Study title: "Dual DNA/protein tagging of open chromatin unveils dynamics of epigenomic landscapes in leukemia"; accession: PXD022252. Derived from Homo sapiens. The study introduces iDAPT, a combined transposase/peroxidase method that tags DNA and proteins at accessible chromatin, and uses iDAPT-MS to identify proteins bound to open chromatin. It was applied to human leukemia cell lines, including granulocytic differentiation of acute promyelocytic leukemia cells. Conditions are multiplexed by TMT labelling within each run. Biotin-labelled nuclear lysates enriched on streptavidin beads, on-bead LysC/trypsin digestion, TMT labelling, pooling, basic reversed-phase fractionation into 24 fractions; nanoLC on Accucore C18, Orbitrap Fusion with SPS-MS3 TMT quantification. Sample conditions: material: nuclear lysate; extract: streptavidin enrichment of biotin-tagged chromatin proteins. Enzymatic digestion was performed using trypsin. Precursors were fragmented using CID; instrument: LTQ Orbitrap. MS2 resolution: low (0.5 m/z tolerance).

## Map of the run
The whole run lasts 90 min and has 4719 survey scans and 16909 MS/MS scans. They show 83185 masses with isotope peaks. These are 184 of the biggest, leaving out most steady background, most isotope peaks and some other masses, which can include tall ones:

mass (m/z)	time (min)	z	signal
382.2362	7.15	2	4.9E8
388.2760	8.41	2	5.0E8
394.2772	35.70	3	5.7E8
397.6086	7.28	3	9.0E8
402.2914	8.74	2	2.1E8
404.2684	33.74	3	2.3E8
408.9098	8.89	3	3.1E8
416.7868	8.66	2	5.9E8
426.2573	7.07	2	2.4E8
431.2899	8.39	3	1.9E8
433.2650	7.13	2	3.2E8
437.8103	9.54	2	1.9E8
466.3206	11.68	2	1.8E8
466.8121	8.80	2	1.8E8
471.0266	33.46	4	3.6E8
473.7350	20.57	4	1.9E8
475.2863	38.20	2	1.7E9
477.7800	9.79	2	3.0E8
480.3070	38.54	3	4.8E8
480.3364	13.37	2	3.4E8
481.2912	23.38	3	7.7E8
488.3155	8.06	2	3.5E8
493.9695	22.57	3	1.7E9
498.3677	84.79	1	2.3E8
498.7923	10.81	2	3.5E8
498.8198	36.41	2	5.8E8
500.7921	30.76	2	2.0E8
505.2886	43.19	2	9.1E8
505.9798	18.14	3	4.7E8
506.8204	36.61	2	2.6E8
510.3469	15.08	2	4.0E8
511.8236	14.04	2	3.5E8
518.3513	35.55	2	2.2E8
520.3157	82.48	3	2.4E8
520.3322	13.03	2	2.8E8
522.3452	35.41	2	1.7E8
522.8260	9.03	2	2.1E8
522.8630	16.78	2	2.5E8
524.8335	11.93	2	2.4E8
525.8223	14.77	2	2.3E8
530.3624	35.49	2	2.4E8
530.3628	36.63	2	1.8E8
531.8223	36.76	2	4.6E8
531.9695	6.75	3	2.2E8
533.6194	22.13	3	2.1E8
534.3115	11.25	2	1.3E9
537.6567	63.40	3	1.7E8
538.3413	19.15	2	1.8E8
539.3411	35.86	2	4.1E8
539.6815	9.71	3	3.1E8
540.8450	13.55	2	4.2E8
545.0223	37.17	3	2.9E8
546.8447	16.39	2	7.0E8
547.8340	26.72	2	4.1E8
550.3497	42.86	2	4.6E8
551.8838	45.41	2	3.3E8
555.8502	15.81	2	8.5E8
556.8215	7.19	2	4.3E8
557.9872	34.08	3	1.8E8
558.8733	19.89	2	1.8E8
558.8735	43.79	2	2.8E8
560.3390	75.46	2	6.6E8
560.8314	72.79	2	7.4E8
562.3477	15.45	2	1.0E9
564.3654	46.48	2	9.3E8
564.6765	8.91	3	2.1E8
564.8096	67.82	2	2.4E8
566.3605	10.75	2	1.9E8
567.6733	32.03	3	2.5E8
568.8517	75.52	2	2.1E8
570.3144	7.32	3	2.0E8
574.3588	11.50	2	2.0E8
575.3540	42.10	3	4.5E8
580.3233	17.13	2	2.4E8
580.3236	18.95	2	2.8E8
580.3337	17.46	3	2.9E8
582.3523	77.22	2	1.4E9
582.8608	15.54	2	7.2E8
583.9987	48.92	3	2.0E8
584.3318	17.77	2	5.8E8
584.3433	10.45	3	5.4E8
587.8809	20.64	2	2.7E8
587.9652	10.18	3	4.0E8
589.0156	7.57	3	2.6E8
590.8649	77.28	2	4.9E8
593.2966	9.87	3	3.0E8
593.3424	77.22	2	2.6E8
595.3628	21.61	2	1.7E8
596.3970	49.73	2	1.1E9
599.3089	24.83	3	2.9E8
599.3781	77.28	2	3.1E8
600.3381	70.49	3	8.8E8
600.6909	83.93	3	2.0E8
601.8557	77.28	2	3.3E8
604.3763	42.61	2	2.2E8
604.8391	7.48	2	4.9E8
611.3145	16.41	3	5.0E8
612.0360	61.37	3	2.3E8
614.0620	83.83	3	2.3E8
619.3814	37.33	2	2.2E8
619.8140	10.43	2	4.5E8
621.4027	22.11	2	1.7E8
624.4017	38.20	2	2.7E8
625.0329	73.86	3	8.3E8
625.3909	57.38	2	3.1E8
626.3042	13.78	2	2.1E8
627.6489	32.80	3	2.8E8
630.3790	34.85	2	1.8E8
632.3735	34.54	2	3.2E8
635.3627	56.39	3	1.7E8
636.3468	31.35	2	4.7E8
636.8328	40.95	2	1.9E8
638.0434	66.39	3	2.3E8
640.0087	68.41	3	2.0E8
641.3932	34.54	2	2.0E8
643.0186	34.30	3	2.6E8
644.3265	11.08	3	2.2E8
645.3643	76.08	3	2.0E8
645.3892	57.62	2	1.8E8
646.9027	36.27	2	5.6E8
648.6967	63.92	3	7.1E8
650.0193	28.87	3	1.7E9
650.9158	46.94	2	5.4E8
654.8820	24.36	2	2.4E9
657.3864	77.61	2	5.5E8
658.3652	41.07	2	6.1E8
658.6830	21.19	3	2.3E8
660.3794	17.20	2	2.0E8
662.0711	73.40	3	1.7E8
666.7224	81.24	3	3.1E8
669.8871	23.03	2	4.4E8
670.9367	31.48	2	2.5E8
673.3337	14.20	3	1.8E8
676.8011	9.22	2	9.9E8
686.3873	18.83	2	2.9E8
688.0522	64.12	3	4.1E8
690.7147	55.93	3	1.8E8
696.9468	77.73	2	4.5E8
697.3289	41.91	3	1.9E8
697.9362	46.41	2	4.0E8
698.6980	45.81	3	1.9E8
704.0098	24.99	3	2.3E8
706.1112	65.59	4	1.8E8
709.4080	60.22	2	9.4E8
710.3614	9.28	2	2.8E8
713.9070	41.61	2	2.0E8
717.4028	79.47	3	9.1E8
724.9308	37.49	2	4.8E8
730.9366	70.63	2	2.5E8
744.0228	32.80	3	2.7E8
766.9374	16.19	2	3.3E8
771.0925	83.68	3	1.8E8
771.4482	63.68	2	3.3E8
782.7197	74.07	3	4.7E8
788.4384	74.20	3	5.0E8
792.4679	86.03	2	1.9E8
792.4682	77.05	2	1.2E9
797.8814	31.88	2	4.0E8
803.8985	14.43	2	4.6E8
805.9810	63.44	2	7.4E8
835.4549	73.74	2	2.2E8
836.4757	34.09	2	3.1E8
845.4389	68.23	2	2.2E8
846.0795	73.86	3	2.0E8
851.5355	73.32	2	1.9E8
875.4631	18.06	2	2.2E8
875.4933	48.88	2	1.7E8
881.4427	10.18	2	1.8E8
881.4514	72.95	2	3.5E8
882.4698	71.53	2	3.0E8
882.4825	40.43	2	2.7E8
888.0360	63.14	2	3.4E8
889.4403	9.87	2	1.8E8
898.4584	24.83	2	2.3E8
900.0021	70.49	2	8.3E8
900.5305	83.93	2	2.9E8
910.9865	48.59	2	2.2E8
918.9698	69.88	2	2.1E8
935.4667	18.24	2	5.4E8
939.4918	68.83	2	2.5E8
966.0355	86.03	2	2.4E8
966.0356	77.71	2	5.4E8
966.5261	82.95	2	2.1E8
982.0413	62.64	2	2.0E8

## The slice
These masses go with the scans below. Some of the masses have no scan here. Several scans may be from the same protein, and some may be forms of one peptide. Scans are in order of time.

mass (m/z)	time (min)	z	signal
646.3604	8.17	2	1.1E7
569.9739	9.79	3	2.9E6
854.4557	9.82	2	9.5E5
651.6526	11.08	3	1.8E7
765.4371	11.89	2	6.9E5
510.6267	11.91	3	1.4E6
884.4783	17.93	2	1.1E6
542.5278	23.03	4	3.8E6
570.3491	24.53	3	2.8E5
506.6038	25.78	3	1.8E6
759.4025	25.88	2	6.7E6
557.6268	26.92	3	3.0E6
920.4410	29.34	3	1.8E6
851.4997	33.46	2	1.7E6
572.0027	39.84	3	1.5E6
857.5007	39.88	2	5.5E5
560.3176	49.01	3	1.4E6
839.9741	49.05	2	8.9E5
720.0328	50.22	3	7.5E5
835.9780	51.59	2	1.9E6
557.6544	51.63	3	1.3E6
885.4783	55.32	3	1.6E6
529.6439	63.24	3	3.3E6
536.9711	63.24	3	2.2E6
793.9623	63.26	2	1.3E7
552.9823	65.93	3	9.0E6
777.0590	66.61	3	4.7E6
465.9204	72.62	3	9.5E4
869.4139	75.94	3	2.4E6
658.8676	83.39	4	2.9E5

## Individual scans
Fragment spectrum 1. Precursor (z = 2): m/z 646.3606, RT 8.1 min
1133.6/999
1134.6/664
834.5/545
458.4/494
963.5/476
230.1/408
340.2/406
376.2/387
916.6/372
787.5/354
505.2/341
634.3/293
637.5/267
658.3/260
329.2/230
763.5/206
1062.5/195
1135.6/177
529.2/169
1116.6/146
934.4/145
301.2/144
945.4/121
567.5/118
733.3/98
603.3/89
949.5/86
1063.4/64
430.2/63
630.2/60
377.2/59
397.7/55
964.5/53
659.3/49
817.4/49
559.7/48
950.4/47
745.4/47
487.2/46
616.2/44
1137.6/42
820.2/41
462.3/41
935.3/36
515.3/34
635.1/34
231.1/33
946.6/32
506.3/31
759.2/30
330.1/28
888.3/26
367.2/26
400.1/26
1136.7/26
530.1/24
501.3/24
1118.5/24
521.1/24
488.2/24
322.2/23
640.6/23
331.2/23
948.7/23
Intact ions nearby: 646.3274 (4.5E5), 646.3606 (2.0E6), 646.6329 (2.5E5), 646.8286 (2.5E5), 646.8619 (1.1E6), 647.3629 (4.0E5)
Peak identities: 376.2 is y(1) +K[TMT6plex]; 505.2 is y(2) +E; 634.3 is y(3) +E; 763.5 is y(4) +E; 834.5 is y(5) +A; 963.5 is y(6) +E; 329.2 is b(1) +[TMT6plex]-V; 458.4 is b(2) +E; 529.2 is b(3) +A; 658.3 is b(4) +E; 787.5 is b(5) +E; 916.6 is b(6) +E; 487.2 is y(2)-H2O; 745.4 is y(4)-H2O; 817.4 is y(5)-NH3; 945.4 is y(6)-H2O; 301.2 is a(1); 430.2 is a(2); 501.3 is a(3); 637.5 is precursor-H2O^2; 377.2 is y(1) 13C; 506.3 is y(2) 13C; 530.1 is b(3) 13C; 635.1 is y(3) 13C; 659.3 is b(4) 13C; 946.6 is y(6)-H2O 13C; 964.5 is y(6) 13C
Peptide candidates:
#1 [TMT6plex]-VEAEEEK[TMT6plex], firm, 99%

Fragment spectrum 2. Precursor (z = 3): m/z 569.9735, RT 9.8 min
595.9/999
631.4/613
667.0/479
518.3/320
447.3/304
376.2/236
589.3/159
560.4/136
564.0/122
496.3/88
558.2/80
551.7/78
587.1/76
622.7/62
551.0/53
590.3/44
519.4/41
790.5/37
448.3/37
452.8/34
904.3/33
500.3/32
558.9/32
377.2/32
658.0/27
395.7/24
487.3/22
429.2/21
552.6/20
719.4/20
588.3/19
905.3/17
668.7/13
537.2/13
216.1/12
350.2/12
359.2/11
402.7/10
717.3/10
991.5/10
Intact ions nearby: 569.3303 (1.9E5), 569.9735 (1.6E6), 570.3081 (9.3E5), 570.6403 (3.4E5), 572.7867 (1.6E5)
Peak identities: 376.2 is y(1) +K[TMT6plex]; 447.3 is y(2) +A; 518.3 is y(3) +A; 589.3 is y(4) +A; 790.5 is b(6); 395.7 is b(6)^2; 904.3 is b(7) +N; 452.8 is b(7)^2; 991.5 is b(8) +S; 496.3 is b(8)^2; 560.4 is b(9)^2 +Q; 595.9 is b(10)^2 +A; 631.4 is b(11)^2 +A; 667.0 is b(12)^2 +A; 429.2 is y(2)-H2O; 500.3 is y(3)-H2O; 658.0 is b(12)-H2O^2; 564.0 is precursor-H2O^3; 377.2 is y(1) 13C; 448.3 is y(2) 13C; 519.4 is y(3) 13C; 590.3 is y(4) 13C; 905.3 is b(7) 13C
Peptide candidates:
#1 [TMT6plex]-AMTDAANSQAAAK[TMT6plex], firm, 99%

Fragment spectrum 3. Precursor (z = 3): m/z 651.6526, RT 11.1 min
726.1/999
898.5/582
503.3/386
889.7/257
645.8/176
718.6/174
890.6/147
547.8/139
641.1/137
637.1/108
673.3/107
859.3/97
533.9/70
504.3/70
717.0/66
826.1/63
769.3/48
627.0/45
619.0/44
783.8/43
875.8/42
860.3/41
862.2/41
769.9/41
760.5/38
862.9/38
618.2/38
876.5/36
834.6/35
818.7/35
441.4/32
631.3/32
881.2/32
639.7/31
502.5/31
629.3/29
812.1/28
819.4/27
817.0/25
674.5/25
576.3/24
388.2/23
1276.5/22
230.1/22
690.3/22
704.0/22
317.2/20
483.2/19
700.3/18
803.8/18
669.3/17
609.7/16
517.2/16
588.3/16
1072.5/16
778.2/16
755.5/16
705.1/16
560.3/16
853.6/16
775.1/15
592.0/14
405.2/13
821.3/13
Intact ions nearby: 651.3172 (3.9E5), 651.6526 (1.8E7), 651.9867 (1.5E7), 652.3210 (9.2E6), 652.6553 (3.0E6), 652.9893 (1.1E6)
Peak identities: nothing assigned
Peptide candidates: unassigned

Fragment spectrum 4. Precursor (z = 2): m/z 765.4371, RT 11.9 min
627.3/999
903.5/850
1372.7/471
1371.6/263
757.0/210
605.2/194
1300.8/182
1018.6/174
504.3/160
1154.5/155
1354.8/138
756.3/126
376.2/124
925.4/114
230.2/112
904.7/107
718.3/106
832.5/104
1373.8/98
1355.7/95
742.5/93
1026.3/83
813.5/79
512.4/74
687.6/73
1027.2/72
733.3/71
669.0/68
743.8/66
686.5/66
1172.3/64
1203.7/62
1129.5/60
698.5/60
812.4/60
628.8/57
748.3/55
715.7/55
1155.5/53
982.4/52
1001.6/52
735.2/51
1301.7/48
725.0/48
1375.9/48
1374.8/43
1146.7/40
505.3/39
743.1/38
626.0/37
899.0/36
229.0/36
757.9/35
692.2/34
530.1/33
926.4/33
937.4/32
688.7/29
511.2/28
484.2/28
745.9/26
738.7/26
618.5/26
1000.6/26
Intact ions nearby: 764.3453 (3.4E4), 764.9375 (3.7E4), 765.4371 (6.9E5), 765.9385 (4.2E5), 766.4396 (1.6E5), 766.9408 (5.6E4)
Peak identities: 376.2 is y(1) +K[TMT6plex]; 504.3 is y(2) +Q; 605.2 is y(3) +T; 718.3 is y(4) +L; 832.5 is y(5) +N; 903.5 is y(6) +A; 1018.6 is y(7) +D; 1146.7 is y(8) +Q; 1203.7 is y(9) +G; 512.4 is b(3) +[TMT6plex]-PGQ; 627.3 is b(4) +D; 698.5 is b(5) +A; 812.4 is b(6) +N; 925.4 is b(7) +L; 1026.3 is b(8) +T; 1154.5 is b(9) +Q; 1000.6 is y(7)-H2O; 1001.6 is y(7)-NH3; 1129.5 is y(8)-NH3; 484.2 is a(3); 756.3 is precursor-H2O^2; 505.3 is y(2) 13C; 904.7 is y(6) 13C; 926.4 is b(7) 13C; 1155.5 is b(9) 13C
Peptide candidates:
#1 [TMT6plex]-PGQDANLTQK[TMT6plex], firm, 99%

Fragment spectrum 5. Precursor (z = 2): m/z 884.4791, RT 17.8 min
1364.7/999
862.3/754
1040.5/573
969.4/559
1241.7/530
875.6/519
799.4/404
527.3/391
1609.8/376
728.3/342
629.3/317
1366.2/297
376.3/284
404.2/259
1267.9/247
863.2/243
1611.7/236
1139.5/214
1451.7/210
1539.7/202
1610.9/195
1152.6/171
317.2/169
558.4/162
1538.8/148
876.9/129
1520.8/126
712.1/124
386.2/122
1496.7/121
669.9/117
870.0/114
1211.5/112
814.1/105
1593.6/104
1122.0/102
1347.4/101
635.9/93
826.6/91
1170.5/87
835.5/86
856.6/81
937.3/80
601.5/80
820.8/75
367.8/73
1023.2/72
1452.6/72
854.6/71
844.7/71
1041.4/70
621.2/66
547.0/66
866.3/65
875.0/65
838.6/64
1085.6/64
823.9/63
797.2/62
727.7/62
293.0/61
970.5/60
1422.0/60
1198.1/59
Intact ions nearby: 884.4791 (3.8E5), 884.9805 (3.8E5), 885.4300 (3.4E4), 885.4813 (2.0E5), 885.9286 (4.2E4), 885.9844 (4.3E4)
Peak identities: 527.3 is y(5); 799.4 is y(8) +SNA; 969.4 is y(10) +GL; 1040.5 is y(11) +A; 1139.5 is y(12) +V; 1364.7 is y(15) +PGA; 1451.7 is y(16) +S; 317.2 is b(1) +[TMT6plex]-S; 404.2 is b(2) +S; 558.4 is b(4) +PG; 629.3 is b(5) +A; 728.3 is b(6) +V; 1170.5 is b(11); 1241.7 is b(12) +A; 1496.7 is b(15) +PGT; 386.2 is b(2)-H2O; 1152.6 is b(11)-H2O; 376.3 is a(2); 875.6 is precursor-H2O^2; 970.5 is y(10) 13C; 1041.4 is y(11) 13C; 1452.6 is y(16) 13C
Peptide candidates:
#1 [TMT6plex]-SSPGAVAGLSNAPGTPR, firm, 99%

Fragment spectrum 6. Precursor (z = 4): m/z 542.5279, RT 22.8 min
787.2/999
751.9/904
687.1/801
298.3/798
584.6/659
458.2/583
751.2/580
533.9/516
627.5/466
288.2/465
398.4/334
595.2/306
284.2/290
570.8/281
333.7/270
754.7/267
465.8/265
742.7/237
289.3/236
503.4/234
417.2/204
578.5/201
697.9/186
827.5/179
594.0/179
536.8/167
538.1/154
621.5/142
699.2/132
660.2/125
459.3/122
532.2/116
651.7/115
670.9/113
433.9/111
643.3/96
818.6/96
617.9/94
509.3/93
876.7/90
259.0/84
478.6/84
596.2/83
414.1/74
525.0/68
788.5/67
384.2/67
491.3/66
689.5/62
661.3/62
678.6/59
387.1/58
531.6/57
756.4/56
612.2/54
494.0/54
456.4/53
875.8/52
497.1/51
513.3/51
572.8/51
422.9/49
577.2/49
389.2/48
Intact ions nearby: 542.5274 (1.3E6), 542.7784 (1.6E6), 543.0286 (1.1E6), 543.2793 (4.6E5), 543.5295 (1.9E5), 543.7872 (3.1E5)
Peak identities: 288.2 is y(2) +LR; 417.2 is y(3) +E; 532.2 is y(4) +D; 660.2 is y(5) +Q; 387.1 is y(6)^2 +L; 594.0 is y(9)^2 +RQE; 651.7 is y(10)^2 +D; 687.1 is y(11)^2 +A; 751.2 is y(12)^2 +E; 787.2 is y(13)^2 +A; 570.8 is y(14)^3 +H; 458.2 is b(2) +[TMT6plex]-LD; 595.2 is b(3) +H; 298.3 is b(3)^2; 333.7 is b(4)^2 +A; 398.4 is b(5)^2 +E; 433.9 is b(6)^2 +A; 491.3 is b(7)^2 +D; 697.9 is b(10)^2 +RQE; 465.8 is b(10)^3; 754.7 is b(11)^2 +L; 503.4 is b(11)^3; 818.6 is b(12)^2 +Q; 875.8 is b(13)^2 +D; 584.6 is b(13)^3; 627.5 is b(14)^3 +E; 756.4 is y(6)-NH3; 577.2 is b(3)-H2O; 538.1 is precursor-H2O^4; 459.3 is b(2) 13C; 596.2 is b(3) 13C; 661.3 is y(5) 13C
Peptide candidates:
#1 [TMT6plex]-LDHAEADRQELQDELR, firm, 99%

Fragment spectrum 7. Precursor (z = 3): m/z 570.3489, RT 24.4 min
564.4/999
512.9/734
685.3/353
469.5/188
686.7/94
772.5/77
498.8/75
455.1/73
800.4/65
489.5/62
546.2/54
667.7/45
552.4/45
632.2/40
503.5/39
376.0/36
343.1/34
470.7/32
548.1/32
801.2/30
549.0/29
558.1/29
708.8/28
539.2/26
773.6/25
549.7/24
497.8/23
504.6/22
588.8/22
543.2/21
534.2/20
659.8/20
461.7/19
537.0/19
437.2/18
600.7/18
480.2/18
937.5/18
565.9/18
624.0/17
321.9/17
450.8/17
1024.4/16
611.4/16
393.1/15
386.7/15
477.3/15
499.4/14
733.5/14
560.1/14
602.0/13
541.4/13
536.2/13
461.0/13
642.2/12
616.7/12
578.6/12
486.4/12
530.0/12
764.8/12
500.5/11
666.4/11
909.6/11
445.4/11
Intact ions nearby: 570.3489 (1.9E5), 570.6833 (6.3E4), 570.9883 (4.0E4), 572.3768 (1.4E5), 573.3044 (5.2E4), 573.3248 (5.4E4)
Peak identities: 685.3 is y(4); 772.5 is y(5) +S; 455.1 is y(6)^2 +H; 539.2 is y(8)^2 +PA; 343.1 is b(1) +[TMT6plex]-L; 632.2 is b(4) +STT; 800.4 is b(6) +PA; 469.5 is b(7)^2 +H; 512.9 is b(8)^2 +S; 564.4 is precursor-H2O^3; 773.6 is y(5) 13C; 801.2 is b(6) 13C
Peptide candidates:
#1 [TMT6plex]-LSTTPAHSPVLK[TMT6plex], firm, 99%

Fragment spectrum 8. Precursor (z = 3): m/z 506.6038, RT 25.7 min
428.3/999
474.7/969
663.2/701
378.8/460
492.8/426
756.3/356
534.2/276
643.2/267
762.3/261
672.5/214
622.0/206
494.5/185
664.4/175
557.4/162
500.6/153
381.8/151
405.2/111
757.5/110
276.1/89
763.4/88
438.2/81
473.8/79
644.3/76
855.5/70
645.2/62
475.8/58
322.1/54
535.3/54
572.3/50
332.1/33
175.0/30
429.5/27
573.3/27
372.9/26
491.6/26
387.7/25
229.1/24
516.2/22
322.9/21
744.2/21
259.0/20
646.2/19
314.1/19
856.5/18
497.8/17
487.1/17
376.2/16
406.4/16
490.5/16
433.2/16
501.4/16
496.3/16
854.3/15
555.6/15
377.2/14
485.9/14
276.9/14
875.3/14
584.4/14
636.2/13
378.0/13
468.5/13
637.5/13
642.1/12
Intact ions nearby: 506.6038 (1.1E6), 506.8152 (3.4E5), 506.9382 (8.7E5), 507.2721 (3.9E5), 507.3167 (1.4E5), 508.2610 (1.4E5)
Peak identities: 175.0 is y(1) +R; 276.1 is y(2) +T; 405.2 is y(3) +E; 534.2 is y(4) +E; 663.2 is y(5) +E; 332.1 is y(5)^2; 762.3 is y(6) +V; 381.8 is y(6)^2; 438.2 is y(7)^2 +L; 473.8 is y(8)^2 +A; 572.3 is b(4); 643.2 is b(5) +A; 756.3 is b(6) +L; 378.8 is b(6)^2; 855.5 is b(7) +V; 428.3 is b(7)^2; 492.8 is b(8)^2 +E; 557.4 is b(9)^2 +E; 622.0 is b(10)^2 +E; 672.5 is b(11)^2 +T; 516.2 is y(4)-H2O; 406.4 is y(3) 13C; 535.3 is y(4) 13C; 644.3 is b(5) 13C; 664.4 is y(5) 13C; 757.5 is b(6) 13C; 763.4 is y(6) 13C; 856.5 is b(7) 13C
Peptide candidates:
#1 [TMT6plex]-EAAAALVEEETR, firm, 99%

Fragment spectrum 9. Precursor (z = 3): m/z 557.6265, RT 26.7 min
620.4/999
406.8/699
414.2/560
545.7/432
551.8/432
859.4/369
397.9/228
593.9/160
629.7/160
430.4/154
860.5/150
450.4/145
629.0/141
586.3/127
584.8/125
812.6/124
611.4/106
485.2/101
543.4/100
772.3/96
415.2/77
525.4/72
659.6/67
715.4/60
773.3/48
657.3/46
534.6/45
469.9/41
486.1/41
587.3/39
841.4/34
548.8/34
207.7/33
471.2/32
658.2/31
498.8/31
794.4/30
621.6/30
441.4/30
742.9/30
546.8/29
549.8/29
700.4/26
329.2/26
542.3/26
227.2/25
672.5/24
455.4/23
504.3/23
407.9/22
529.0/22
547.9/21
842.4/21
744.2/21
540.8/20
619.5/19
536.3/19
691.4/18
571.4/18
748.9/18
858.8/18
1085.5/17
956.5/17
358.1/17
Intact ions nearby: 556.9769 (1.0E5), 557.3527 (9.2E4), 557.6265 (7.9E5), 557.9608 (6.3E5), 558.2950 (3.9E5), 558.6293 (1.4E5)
Peak identities: 414.2 is y(4); 207.7 is y(4)^2; 485.2 is y(5) +A; 586.3 is y(6) +T; 715.4 is y(7) +E; 406.8 is y(8)^2 +P; 450.4 is y(9)^2 +S; 471.2 is b(2) +[TMT6plex]-QL; 772.3 is b(4) +WD; 859.4 is b(5) +S; 430.4 is b(5)^2; 956.5 is b(6) +P; 1085.5 is b(7) +E; 543.4 is b(7)^2; 593.9 is b(8)^2 +T; 629.7 is b(9)^2 +A; 794.4 is y(8)-H2O; 397.9 is y(8)-H2O^2; 498.8 is y(10)-H2O^2; 841.4 is b(5)-H2O; 469.9 is b(6)-H2O^2; 584.8 is b(8)-H2O^2; 620.4 is b(9)-H2O^2; 551.8 is precursor-H2O^3; 415.2 is y(4) 13C; 486.1 is y(5) 13C; 587.3 is y(6) 13C; 773.3 is b(4) 13C; 860.5 is b(5) 13C
Peptide candidates:
#1 [TMT6plex]-QLWDSPETAPAAR, firm, 99%

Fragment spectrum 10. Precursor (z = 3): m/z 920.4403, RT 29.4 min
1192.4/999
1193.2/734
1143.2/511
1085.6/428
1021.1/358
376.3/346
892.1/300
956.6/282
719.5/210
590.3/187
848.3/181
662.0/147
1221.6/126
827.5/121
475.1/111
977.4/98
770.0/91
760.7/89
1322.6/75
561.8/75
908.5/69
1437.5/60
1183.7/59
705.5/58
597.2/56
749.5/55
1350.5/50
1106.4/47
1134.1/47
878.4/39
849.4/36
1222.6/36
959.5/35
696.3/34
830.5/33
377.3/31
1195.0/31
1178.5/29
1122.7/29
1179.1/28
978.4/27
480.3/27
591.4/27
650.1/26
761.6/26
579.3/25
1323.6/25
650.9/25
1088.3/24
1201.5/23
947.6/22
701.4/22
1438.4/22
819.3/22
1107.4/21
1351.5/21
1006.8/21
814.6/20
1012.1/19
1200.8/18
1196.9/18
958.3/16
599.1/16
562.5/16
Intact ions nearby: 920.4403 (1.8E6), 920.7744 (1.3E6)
Peak identities: 376.3 is y(1) +K[TMT6plex]; 475.1 is y(2) +V; 590.3 is y(3) +D; 848.3 is y(5) +EE; 977.4 is y(6) +E; 1106.4 is y(7) +E; 1221.6 is y(8) +D; 1350.5 is y(9) +E; 1437.5 is y(10) +S; 819.3 is y(12)^2 +AE; 480.3 is b(2) +[TMT6plex]-HL; 579.3 is b(3) +V; 749.5 is b(5) +AV; 878.4 is b(6) +E; 1122.7 is b(8) +ED; 561.8 is b(8)^2; 1322.6 is b(10) +AE; 662.0 is b(10)^2; 705.5 is b(11)^2 +S; 770.0 is b(12)^2 +E; 827.5 is b(13)^2 +D; 892.1 is b(14)^2 +E; 956.6 is b(15)^2 +E; 1021.1 is b(16)^2 +E; 1085.6 is b(17)^2 +E; 1143.2 is b(18)^2 +D; 1192.4 is b(19)^2 +V; 701.4 is y(4)-H2O; 959.5 is y(6)-H2O; 760.7 is b(12)-H2O^2; 719.5 is y(4) or y(10)^2; 377.3 is y(1) 13C; 591.4 is y(3) 13C; 849.4 is y(5) 13C; 978.4 is y(6) 13C; 1107.4 is y(7) 13C; 1222.6 is y(8) 13C; 1323.6 is b(10) 13C; 1351.5 is y(9) 13C; 1438.4 is y(10) 13C
Peptide candidates:
#1 [TMT6plex]-HLVAVEEDAESEDEEEEDVK[TMT6plex], firm, 99%

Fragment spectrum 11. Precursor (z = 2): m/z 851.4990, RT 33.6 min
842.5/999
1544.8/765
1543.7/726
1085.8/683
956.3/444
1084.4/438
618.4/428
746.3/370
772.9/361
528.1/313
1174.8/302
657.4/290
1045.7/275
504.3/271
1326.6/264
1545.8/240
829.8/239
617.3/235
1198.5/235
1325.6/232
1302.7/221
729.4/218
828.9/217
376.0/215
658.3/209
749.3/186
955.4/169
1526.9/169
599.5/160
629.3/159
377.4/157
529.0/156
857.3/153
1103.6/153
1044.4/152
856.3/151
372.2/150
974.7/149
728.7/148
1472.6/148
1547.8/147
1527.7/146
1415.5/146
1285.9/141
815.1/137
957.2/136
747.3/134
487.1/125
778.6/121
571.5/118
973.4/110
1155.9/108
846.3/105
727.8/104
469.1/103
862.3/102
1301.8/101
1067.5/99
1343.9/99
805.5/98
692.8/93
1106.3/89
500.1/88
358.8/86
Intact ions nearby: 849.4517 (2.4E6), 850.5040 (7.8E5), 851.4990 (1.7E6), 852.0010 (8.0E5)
Peak identities: nothing assigned
Peptide candidates: unknown

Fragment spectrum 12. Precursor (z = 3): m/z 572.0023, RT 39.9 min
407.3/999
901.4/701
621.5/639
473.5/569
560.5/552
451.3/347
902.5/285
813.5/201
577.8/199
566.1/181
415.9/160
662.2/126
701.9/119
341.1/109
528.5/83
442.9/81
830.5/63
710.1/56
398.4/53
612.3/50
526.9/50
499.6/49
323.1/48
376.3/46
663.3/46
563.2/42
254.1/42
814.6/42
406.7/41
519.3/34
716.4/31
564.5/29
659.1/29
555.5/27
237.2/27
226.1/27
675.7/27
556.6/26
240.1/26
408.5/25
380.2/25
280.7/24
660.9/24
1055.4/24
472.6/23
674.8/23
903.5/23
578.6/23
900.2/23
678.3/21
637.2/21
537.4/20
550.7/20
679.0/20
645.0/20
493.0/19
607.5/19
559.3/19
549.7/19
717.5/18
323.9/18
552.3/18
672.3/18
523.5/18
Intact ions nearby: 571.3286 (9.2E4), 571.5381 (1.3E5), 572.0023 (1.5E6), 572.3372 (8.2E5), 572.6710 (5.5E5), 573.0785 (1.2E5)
Peak identities: 376.3 is y(1) +K[TMT6plex]; 473.5 is y(2) +P; 560.5 is y(3) +S; 716.4 is y(5) +GV; 813.5 is y(6) +P; 407.3 is y(6)^2; 442.9 is y(7)^2 +A; 526.9 is y(9)^2 +PA; 662.2 is b(4); 830.5 is b(6) +PA; 415.9 is b(6)^2; 901.4 is b(7) +A; 451.3 is b(7)^2; 1055.4 is b(9) +PG; 528.5 is b(9)^2; 577.8 is b(10)^2 +V; 621.5 is b(11)^2 +S; 566.1 is precursor-H2O^3; 663.3 is b(4) 13C; 717.5 is y(5) 13C; 814.6 is y(6) 13C; 902.5 is b(7) 13C
Peptide candidates:
#1 [TMT6plex]-STLMPAAPGVSPK[TMT6plex], firm, 99%

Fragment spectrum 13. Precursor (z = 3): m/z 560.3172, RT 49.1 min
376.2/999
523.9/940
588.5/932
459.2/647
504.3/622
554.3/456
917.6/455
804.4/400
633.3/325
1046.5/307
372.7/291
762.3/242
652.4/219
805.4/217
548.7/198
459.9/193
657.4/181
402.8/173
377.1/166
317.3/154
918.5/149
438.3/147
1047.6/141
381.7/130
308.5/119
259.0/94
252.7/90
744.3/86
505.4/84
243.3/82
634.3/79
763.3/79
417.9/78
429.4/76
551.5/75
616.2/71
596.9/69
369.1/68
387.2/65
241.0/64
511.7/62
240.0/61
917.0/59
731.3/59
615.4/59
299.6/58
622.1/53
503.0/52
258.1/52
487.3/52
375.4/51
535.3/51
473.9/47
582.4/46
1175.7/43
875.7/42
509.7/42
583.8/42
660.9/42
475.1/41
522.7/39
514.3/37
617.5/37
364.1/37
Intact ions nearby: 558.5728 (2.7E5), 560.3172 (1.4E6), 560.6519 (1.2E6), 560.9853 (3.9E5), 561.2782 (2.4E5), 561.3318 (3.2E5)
Peak identities: 376.2 is y(1) +K[TMT6plex]; 504.3 is y(2) +Q; 252.7 is y(2)^2; 633.3 is y(3) +E; 317.3 is y(3)^2; 762.3 is y(4) +E; 381.7 is y(4)^2; 438.3 is y(5)^2 +L; 511.7 is y(6)^2 +F; 657.4 is b(4); 804.4 is b(5) +F; 402.8 is b(5)^2; 917.6 is b(6) +L; 459.2 is b(6)^2; 1046.5 is b(7) +E; 523.9 is b(7)^2; 1175.7 is b(8) +E; 588.5 is b(8)^2; 652.4 is b(9)^2 +Q; 487.3 is y(2)-NH3; 615.4 is y(3)-H2O; 744.3 is y(4)-H2O; 554.3 is precursor-H2O^3; 377.1 is y(1) 13C; 505.4 is y(2) 13C; 634.3 is y(3) 13C; 763.3 is y(4) 13C; 805.4 is b(5) 13C; 918.5 is b(6) 13C; 1047.6 is b(7) 13C
Peptide candidates:
#1 [TMT6plex]-LADQFLEEQK[TMT6plex], firm, 99%

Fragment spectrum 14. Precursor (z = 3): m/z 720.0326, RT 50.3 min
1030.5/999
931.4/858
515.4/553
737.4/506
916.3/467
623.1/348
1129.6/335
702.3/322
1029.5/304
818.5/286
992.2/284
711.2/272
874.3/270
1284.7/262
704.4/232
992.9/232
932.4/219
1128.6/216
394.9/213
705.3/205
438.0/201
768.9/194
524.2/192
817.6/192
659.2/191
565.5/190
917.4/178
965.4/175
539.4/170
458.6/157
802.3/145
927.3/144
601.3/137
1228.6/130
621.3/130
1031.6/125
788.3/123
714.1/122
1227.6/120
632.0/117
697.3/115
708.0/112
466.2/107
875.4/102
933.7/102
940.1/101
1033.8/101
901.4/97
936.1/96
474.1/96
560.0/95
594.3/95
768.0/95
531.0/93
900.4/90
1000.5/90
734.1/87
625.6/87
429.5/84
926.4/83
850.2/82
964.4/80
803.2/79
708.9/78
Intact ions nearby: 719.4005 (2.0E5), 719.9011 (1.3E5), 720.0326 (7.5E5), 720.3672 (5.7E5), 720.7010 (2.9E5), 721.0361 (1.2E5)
Peak identities: 524.2 is y(4); 623.1 is y(5) +V; 737.4 is y(6) +N; 874.3 is y(7) +H; 931.4 is y(8) +G; 466.2 is y(8)^2; 1030.5 is y(9) +V; 1129.6 is y(10) +V; 565.5 is y(10)^2; 659.2 is b(3) +[TMT6plex]-DWQ; 788.3 is b(4) +E; 916.3 is b(5) +Q; 1029.5 is b(6) +L; 1128.6 is b(7) +V; 1227.6 is b(8) +V; 1284.7 is b(9) +G; 768.9 is b(11)^2 +HN; 992.9 is b(15)^2; 702.3 is b(10)-H2O^2; 515.4 is b(6)^2 or y(9)^2; 714.1 is precursor-H2O^3; 875.4 is y(7) 13C; 917.4 is b(5) 13C; 932.4 is y(8) 13C; 1031.6 is y(9) 13C
Peptide candidates:
#1 [TMT6plex]-DWQEQLVVGHNVSFDR, firm, 99%

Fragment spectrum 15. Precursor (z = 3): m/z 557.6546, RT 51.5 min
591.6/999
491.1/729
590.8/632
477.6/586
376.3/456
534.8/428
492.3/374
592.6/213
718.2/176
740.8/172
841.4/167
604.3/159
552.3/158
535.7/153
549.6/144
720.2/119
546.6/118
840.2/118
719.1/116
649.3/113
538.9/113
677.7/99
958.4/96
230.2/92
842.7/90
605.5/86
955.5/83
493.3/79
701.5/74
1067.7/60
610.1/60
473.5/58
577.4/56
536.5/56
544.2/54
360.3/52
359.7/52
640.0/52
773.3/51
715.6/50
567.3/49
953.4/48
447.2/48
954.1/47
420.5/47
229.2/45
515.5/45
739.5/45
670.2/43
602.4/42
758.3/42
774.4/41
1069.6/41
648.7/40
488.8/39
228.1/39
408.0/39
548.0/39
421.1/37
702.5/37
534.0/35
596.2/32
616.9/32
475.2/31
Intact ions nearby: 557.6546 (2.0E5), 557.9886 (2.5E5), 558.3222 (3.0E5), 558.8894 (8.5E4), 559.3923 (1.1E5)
Peak identities: 376.3 is y(1) +K[TMT6plex]; 491.1 is y(2) +D; 604.3 is y(3) +L; 718.2 is y(4) +N; 840.2 is b(5); 953.4 is b(6) +L; 477.6 is b(6)^2; 1067.7 is b(7) +N; 649.3 is a(4); 590.8 is b(8)^2 or y(8)^2
Peptide candidates:
#1 [TMT6plex]-VYGQYLNLDK[TMT6plex], firm, 99%

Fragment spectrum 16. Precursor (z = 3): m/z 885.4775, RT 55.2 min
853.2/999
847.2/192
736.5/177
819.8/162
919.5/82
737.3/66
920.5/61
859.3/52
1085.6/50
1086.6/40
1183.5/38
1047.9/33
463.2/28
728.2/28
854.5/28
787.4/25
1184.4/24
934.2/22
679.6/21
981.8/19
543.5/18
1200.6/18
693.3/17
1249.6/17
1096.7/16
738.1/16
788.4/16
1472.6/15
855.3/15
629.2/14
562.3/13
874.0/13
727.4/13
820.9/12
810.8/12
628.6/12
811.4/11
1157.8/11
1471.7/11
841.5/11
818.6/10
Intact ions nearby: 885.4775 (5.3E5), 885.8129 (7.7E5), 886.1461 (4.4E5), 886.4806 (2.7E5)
Peak identities: 463.2 is y(2) +SK[TMT6plex]; 919.5 is y(6); 1183.5 is y(8) +PS[Phospho]; 934.2 is y(14)^2; 787.4 is b(3) +[TMT6plex]-LSK[TMT6plex]; 679.6 is b(8)^2; 736.5 is b(9)^2 +N; 1085.6 is y(8)-H3PO4; 819.8 is b(11)-H3PO4^2; 859.3 is b(11)-H2O^2; 1047.9 is b(15)-H3PO4^2; 853.2 is precursor-H3PO4^3; 920.5 is y(6) 13C; 1184.4 is y(8) 13C
Peptide candidates:
#1 [TMT6plex]-LSK[TMT6plex]PPFQTNPS[Phospho]PEMVSK[TMT6plex], firm, 99%

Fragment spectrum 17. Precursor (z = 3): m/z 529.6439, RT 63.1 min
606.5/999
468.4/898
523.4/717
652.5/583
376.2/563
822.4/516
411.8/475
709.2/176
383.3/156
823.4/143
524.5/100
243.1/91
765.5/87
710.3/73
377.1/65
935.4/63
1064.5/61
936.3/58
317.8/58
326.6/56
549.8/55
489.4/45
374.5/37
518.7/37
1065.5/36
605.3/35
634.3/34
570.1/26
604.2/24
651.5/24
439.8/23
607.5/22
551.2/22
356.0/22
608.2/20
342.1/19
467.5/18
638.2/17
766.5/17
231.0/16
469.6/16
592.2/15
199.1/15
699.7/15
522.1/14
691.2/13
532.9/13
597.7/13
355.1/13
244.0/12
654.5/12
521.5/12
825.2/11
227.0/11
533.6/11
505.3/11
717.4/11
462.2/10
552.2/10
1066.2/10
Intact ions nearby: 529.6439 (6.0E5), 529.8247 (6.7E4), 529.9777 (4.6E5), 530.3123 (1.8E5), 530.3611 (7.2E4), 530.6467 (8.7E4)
Peak identities: 376.2 is y(1) +K[TMT6plex]; 523.4 is y(2) +F; 652.5 is y(3) +E; 326.6 is y(3)^2; 765.5 is y(4) +L; 383.3 is y(4)^2; 439.8 is y(5)^2 +I; 518.7 is y(7)^2 +SA; 551.2 is b(3) +[TMT6plex]-TGY; 709.2 is b(5) +SA; 822.4 is b(6) +I; 411.8 is b(6)^2; 935.4 is b(7) +L; 468.4 is b(7)^2; 1064.5 is b(8) +E; 606.5 is b(9)^2 +F; 634.3 is y(3)-H2O; 377.1 is y(1) 13C; 524.5 is y(2) 13C; 552.2 is b(3) 13C; 710.3 is b(5) 13C; 766.5 is y(4) 13C; 823.4 is b(6) 13C; 1065.5 is b(8) 13C
Peptide candidates:
#1 [TMT6plex]-TGYSAILEFK[TMT6plex], firm, 99%

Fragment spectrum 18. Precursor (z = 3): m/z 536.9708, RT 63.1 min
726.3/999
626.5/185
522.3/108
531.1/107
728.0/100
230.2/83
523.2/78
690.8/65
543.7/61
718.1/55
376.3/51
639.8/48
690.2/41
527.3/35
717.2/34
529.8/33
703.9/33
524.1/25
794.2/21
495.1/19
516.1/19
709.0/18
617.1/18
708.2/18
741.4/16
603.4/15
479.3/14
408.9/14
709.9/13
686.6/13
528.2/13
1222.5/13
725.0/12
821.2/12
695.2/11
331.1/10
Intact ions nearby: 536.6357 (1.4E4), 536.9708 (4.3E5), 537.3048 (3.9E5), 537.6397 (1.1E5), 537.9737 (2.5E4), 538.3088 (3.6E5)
Peak identities: 376.3 is y(1) +K[TMT6plex]; 529.8 is y(7)^2; 639.8 is y(9)^2 +GY; 543.7 is b(8)^2; 531.1 is precursor-H2O^3
Peptide candidates:
#1 [TMT6plex]-TGYSAILEFK[TMT6plex] with a sodium ion in place of a proton (+21.982 Da) (unlocalised), tentative, 40%

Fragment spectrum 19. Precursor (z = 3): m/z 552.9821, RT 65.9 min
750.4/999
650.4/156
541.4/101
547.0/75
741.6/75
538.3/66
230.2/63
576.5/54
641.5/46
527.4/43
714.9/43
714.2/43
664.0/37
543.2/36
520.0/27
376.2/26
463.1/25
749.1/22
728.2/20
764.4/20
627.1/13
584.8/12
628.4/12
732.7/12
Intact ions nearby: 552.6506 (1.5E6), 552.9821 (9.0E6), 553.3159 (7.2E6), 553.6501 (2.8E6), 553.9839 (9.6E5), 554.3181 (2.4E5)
Peak identities: 376.2 is y(1) +K[TMT6plex]; 463.1 is y(2) +S; 664.0 is y(10)^2; 541.4 is b(8)^2; 641.5 is b(10)^2 +LS; 547.0 is precursor-H2O^3
Peptide candidates:
#1 [TMT6plex]-TASWLAAELSK[TMT6plex] plus a sodium ion in place of a proton (+21.982 Da), site not determined, tentative, 40%

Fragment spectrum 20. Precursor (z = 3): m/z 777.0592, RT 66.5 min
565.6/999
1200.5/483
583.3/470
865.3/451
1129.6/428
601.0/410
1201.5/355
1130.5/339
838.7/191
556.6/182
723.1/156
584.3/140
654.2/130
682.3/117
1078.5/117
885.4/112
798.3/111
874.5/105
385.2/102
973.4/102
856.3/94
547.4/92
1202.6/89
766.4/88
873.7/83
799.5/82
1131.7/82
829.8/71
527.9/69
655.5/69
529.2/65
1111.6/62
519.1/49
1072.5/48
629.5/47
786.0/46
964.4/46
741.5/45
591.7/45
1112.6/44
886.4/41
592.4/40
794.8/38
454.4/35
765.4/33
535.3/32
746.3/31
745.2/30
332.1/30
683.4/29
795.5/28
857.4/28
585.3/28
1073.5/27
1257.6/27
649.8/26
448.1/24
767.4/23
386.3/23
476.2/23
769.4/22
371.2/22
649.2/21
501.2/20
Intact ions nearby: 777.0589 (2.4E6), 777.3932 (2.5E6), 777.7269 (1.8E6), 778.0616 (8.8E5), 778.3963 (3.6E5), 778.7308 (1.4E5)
Peak identities: 385.2 is y(3) +PLR; 583.3 is y(5) +PT; 798.3 is y(8) +GSA; 885.4 is y(9) +S; 1129.6 is y(11) +PF; 565.6 is y(11)^2; 1257.6 is y(13) +GA; 535.3 is b(3) +[TMT6plex]-ASF; 682.3 is b(4) +F; 769.4 is b(5) +S; 856.3 is b(6) +S; 1072.5 is b(8) +SE; 723.1 is b(12)^2; 766.4 is b(13)^2 +S; 794.8 is b(14)^2 +G; 838.7 is b(15)^2 +S; 873.7 is b(16)^2 +A; 973.4 is b(18)^2 +PT; 601.0 is y(12)^2 or b(10)^2; 654.2 is y(6) or a(4); 1200.5 is b(10) or y(12); 386.3 is y(3) 13C; 584.3 is y(5) 13C; 683.4 is b(4) 13C; 857.4 is b(6) 13C; 886.4 is y(9) 13C; 1073.5 is b(8) 13C; 1130.5 is y(11) 13C
Peptide candidates:
#1 [TMT6plex]-ASFFSSSEGAPFSGSAPTPLR, firm, 99%

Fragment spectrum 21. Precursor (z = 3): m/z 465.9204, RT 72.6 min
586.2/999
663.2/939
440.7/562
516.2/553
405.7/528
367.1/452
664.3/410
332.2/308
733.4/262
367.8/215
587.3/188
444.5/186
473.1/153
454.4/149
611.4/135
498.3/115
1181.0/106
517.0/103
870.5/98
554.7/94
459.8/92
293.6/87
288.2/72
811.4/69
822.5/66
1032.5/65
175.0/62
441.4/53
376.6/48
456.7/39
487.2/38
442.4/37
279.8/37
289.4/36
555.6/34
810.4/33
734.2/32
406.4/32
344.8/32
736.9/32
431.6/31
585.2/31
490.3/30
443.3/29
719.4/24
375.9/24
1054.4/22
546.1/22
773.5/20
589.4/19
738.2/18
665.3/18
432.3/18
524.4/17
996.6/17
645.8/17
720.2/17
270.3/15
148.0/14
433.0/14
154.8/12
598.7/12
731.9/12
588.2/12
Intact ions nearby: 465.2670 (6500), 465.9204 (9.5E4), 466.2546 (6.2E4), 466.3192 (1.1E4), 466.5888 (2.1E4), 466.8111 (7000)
Peak identities: 175.0 is y(1) +R; 288.2 is y(2) +L; 516.2 is y(4) +DL; 663.2 is y(5) +M[Oxidation]; 332.2 is y(5)^2; 810.4 is y(6) +F; 405.7 is y(6)^2; 473.1 is b(2) +[TMT6plex]-EN; 586.2 is b(3) +L; 293.6 is b(3)^2; 733.4 is b(4) +F; 367.1 is b(4)^2; 440.7 is b(5)^2 +M[Oxidation]; 498.3 is b(6)^2 +D; 554.7 is b(7)^2 +L; 611.4 is b(8)^2 +L; 431.6 is b(5)-H2O^2; 459.8 is precursor-H2O^3; 517.0 is y(4) 13C; 587.3 is b(3) 13C; 664.3 is y(5) 13C; 734.2 is b(4) 13C
Peptide candidates:
#1 [TMT6plex]-ENLFM[Oxidation]DLLR, firm, 99%

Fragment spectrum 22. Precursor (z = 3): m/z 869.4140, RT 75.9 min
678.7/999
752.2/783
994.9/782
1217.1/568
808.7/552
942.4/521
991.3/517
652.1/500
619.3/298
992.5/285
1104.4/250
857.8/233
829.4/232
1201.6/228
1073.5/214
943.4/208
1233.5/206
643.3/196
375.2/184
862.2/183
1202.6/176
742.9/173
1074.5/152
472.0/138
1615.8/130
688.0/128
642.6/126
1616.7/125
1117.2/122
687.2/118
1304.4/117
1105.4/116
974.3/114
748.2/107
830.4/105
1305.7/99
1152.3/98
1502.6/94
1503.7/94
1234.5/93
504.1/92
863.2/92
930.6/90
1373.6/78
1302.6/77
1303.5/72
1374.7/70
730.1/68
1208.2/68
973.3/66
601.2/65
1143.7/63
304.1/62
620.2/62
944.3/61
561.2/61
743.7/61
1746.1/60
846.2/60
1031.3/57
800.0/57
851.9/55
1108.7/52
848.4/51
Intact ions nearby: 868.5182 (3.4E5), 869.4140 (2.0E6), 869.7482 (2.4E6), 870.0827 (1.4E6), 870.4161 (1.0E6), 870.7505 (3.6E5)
Peak identities: 304.1 is y(2) +ER; 375.2 is y(3) +A; 504.1 is y(4) +E; 619.3 is y(5) +D; 748.2 is y(6) +E; 862.2 is y(7) +N; 991.3 is y(8) +E; 1104.4 is y(9) +I; 1233.5 is y(10) +E; 1304.4 is y(11) +A; 829.4 is b(5); 942.4 is b(6) +I; 472.0 is b(6)^2; 1073.5 is b(7) +M; 1201.6 is b(8) +Q; 1302.6 is b(9) +T; 1373.6 is b(10) +A; 687.2 is b(10)^2; 1502.6 is b(11) +E; 752.2 is b(11)^2; 1615.8 is b(12) +I; 808.7 is b(12)^2; 994.9 is b(15)^2 +ENE; 1152.3 is b(18)^2 +DEA; 601.2 is y(5)-H2O; 973.3 is y(8)-H2O; 974.3 is y(8)-NH3; 678.7 is b(10)-H2O^2; 742.9 is b(11)-H2O^2; 620.2 is y(5) 13C; 830.4 is b(5) 13C; 863.2 is y(7) 13C; 943.4 is b(6) 13C; 1074.5 is b(7) 13C; 1105.4 is y(9) 13C; 1202.6 is b(8) 13C; 1234.5 is y(10) 13C; 1303.5 is b(9) 13C; 1374.7 is b(10) 13C; 1503.7 is b(11) 13C; 1616.7 is b(12) 13C
Peptide candidates:
#1 [TMT6plex]-ELDEIIMQTAEIENEDEAER, firm, 99%

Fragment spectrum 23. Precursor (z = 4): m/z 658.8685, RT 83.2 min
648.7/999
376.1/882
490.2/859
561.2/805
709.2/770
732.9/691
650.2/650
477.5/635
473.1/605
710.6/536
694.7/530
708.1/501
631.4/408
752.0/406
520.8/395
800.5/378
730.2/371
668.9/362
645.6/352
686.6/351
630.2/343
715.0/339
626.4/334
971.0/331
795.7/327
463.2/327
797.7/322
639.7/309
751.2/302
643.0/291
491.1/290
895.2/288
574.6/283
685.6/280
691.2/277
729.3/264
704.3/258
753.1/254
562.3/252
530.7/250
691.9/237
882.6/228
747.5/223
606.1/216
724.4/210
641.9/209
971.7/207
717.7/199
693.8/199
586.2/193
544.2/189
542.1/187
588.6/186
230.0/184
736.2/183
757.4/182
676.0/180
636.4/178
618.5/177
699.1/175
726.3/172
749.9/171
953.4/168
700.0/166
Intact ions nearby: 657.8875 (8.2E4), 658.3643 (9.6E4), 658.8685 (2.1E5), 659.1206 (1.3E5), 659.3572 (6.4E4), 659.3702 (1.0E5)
Peak identities: 376.1 is y(1) +K[TMT6plex]; 490.2 is y(2) +N; 561.2 is y(3) +A; 618.5 is y(9)^2; 668.9 is y(10)^2 +T; 732.9 is y(11)^2 +Q; 882.6 is b(6); 953.4 is b(7) +A; 648.7 is b(10)^2 +SQQ; 544.2 is y(3)-NH3; 971.0 is b(16)-H2O^2; 491.1 is y(2) 13C; 562.3 is y(3) 13C
Peptide candidates:
#1 [TMT6plex]-IVLLVDASQQTDFPSDIANK[TMT6plex], good, 90%

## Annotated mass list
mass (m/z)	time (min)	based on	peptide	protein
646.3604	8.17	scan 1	[TMT6plex]-VEAEEEK[TMT6plex]	ARID4B
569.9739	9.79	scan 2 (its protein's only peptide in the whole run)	[TMT6plex]-AMTDAANSQAAAK[TMT6plex]	GATAD2B (rests on one peptide)
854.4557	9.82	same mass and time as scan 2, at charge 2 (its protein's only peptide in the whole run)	[TMT6plex]-AMTDAANSQAAAK[TMT6plex]	GATAD2B (rests on one peptide)
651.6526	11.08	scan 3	unknown	-
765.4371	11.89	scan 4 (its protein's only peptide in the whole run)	[TMT6plex]-PGQDANLTQK[TMT6plex]	TRAPPC11 (rests on one peptide)
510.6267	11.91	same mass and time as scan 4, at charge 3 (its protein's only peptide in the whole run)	[TMT6plex]-PGQDANLTQK[TMT6plex]	TRAPPC11 (rests on one peptide)
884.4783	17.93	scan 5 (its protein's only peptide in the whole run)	[TMT6plex]-SSPGAVAGLSNAPGTPR	SSBP4 (rests on one peptide)
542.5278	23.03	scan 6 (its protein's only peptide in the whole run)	[TMT6plex]-LDHAEADRQELQDELR	SKIL (rests on one peptide)
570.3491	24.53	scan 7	[TMT6plex]-LSTTPAHSPVLK[TMT6plex]	AMOTL1
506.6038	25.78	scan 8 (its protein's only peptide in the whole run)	[TMT6plex]-EAAAALVEEETR	BCAS2 (rests on one peptide)
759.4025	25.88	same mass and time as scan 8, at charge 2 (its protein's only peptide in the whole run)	[TMT6plex]-EAAAALVEEETR	BCAS2 (rests on one peptide)
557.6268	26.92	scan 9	[TMT6plex]-QLWDSPETAPAAR	FHOD1
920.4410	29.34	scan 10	[TMT6plex]-HLVAVEEDAESEDEEEEDVK[TMT6plex]	NPM1
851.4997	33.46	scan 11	unknown	-
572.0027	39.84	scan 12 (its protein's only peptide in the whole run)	[TMT6plex]-STLMPAAPGVSPK[TMT6plex]	NFATC1 (rests on one peptide)
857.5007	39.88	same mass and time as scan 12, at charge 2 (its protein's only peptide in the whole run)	[TMT6plex]-STLMPAAPGVSPK[TMT6plex]	NFATC1 (rests on one peptide)
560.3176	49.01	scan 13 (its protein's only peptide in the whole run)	[TMT6plex]-LADQFLEEQK[TMT6plex]	GOLM2 (rests on one peptide)
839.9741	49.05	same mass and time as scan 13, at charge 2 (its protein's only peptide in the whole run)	[TMT6plex]-LADQFLEEQK[TMT6plex]	GOLM2 (rests on one peptide)
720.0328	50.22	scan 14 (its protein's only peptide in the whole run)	[TMT6plex]-DWQEQLVVGHNVSFDR	POLG (rests on one peptide)
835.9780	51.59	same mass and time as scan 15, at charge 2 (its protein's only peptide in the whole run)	[TMT6plex]-VYGQYLNLDK[TMT6plex]	PPP2R3C (rests on one peptide)
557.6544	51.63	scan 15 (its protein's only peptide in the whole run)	[TMT6plex]-VYGQYLNLDK[TMT6plex]	PPP2R3C (rests on one peptide)
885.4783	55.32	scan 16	[TMT6plex]-LSK[TMT6plex]PPFQTNPS[Phospho]PEMVSK[TMT6plex]	ARID4B
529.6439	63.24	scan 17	[TMT6plex]-TGYSAILEFK[TMT6plex]	OSBPL8
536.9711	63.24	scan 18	[TMT6plex]-TGYSAILEFK[TMT6plex] with a sodium ion in place of a proton (+21.982 Da); the site is not settled (only a guess)	OSBPL8, if the peptide is right
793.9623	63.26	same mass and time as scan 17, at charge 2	[TMT6plex]-TGYSAILEFK[TMT6plex]	OSBPL8
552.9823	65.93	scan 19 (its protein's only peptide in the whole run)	[TMT6plex]-TASWLAAELSK[TMT6plex] with a sodium ion in place of a proton (+21.982 Da); the site is not settled (only a guess)	DDX19A (or a close relative), if the peptide is right (rests on one peptide)
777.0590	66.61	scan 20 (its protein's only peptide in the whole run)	[TMT6plex]-ASFFSSSEGAPFSGSAPTPLR	AHDC1 (rests on one peptide)
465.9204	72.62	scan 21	[TMT6plex]-ENLFM[Oxidation]DLLR	NUP205
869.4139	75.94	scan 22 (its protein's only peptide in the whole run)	[TMT6plex]-ELDEIIMQTAEIENEDEAER	PIBF1 (rests on one peptide)
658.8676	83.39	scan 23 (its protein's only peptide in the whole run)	[TMT6plex]-IVLLVDASQQTDFPSDIANK[TMT6plex]	SECISBP2L (rests on one peptide)

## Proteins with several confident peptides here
- Scans 1 and 16: 2 peptides of AT-rich interactive domain-containing protein 4B (ARID4B, Q4LE39). These scans cover residues 518-524 and 665-681 of its 1312 residues.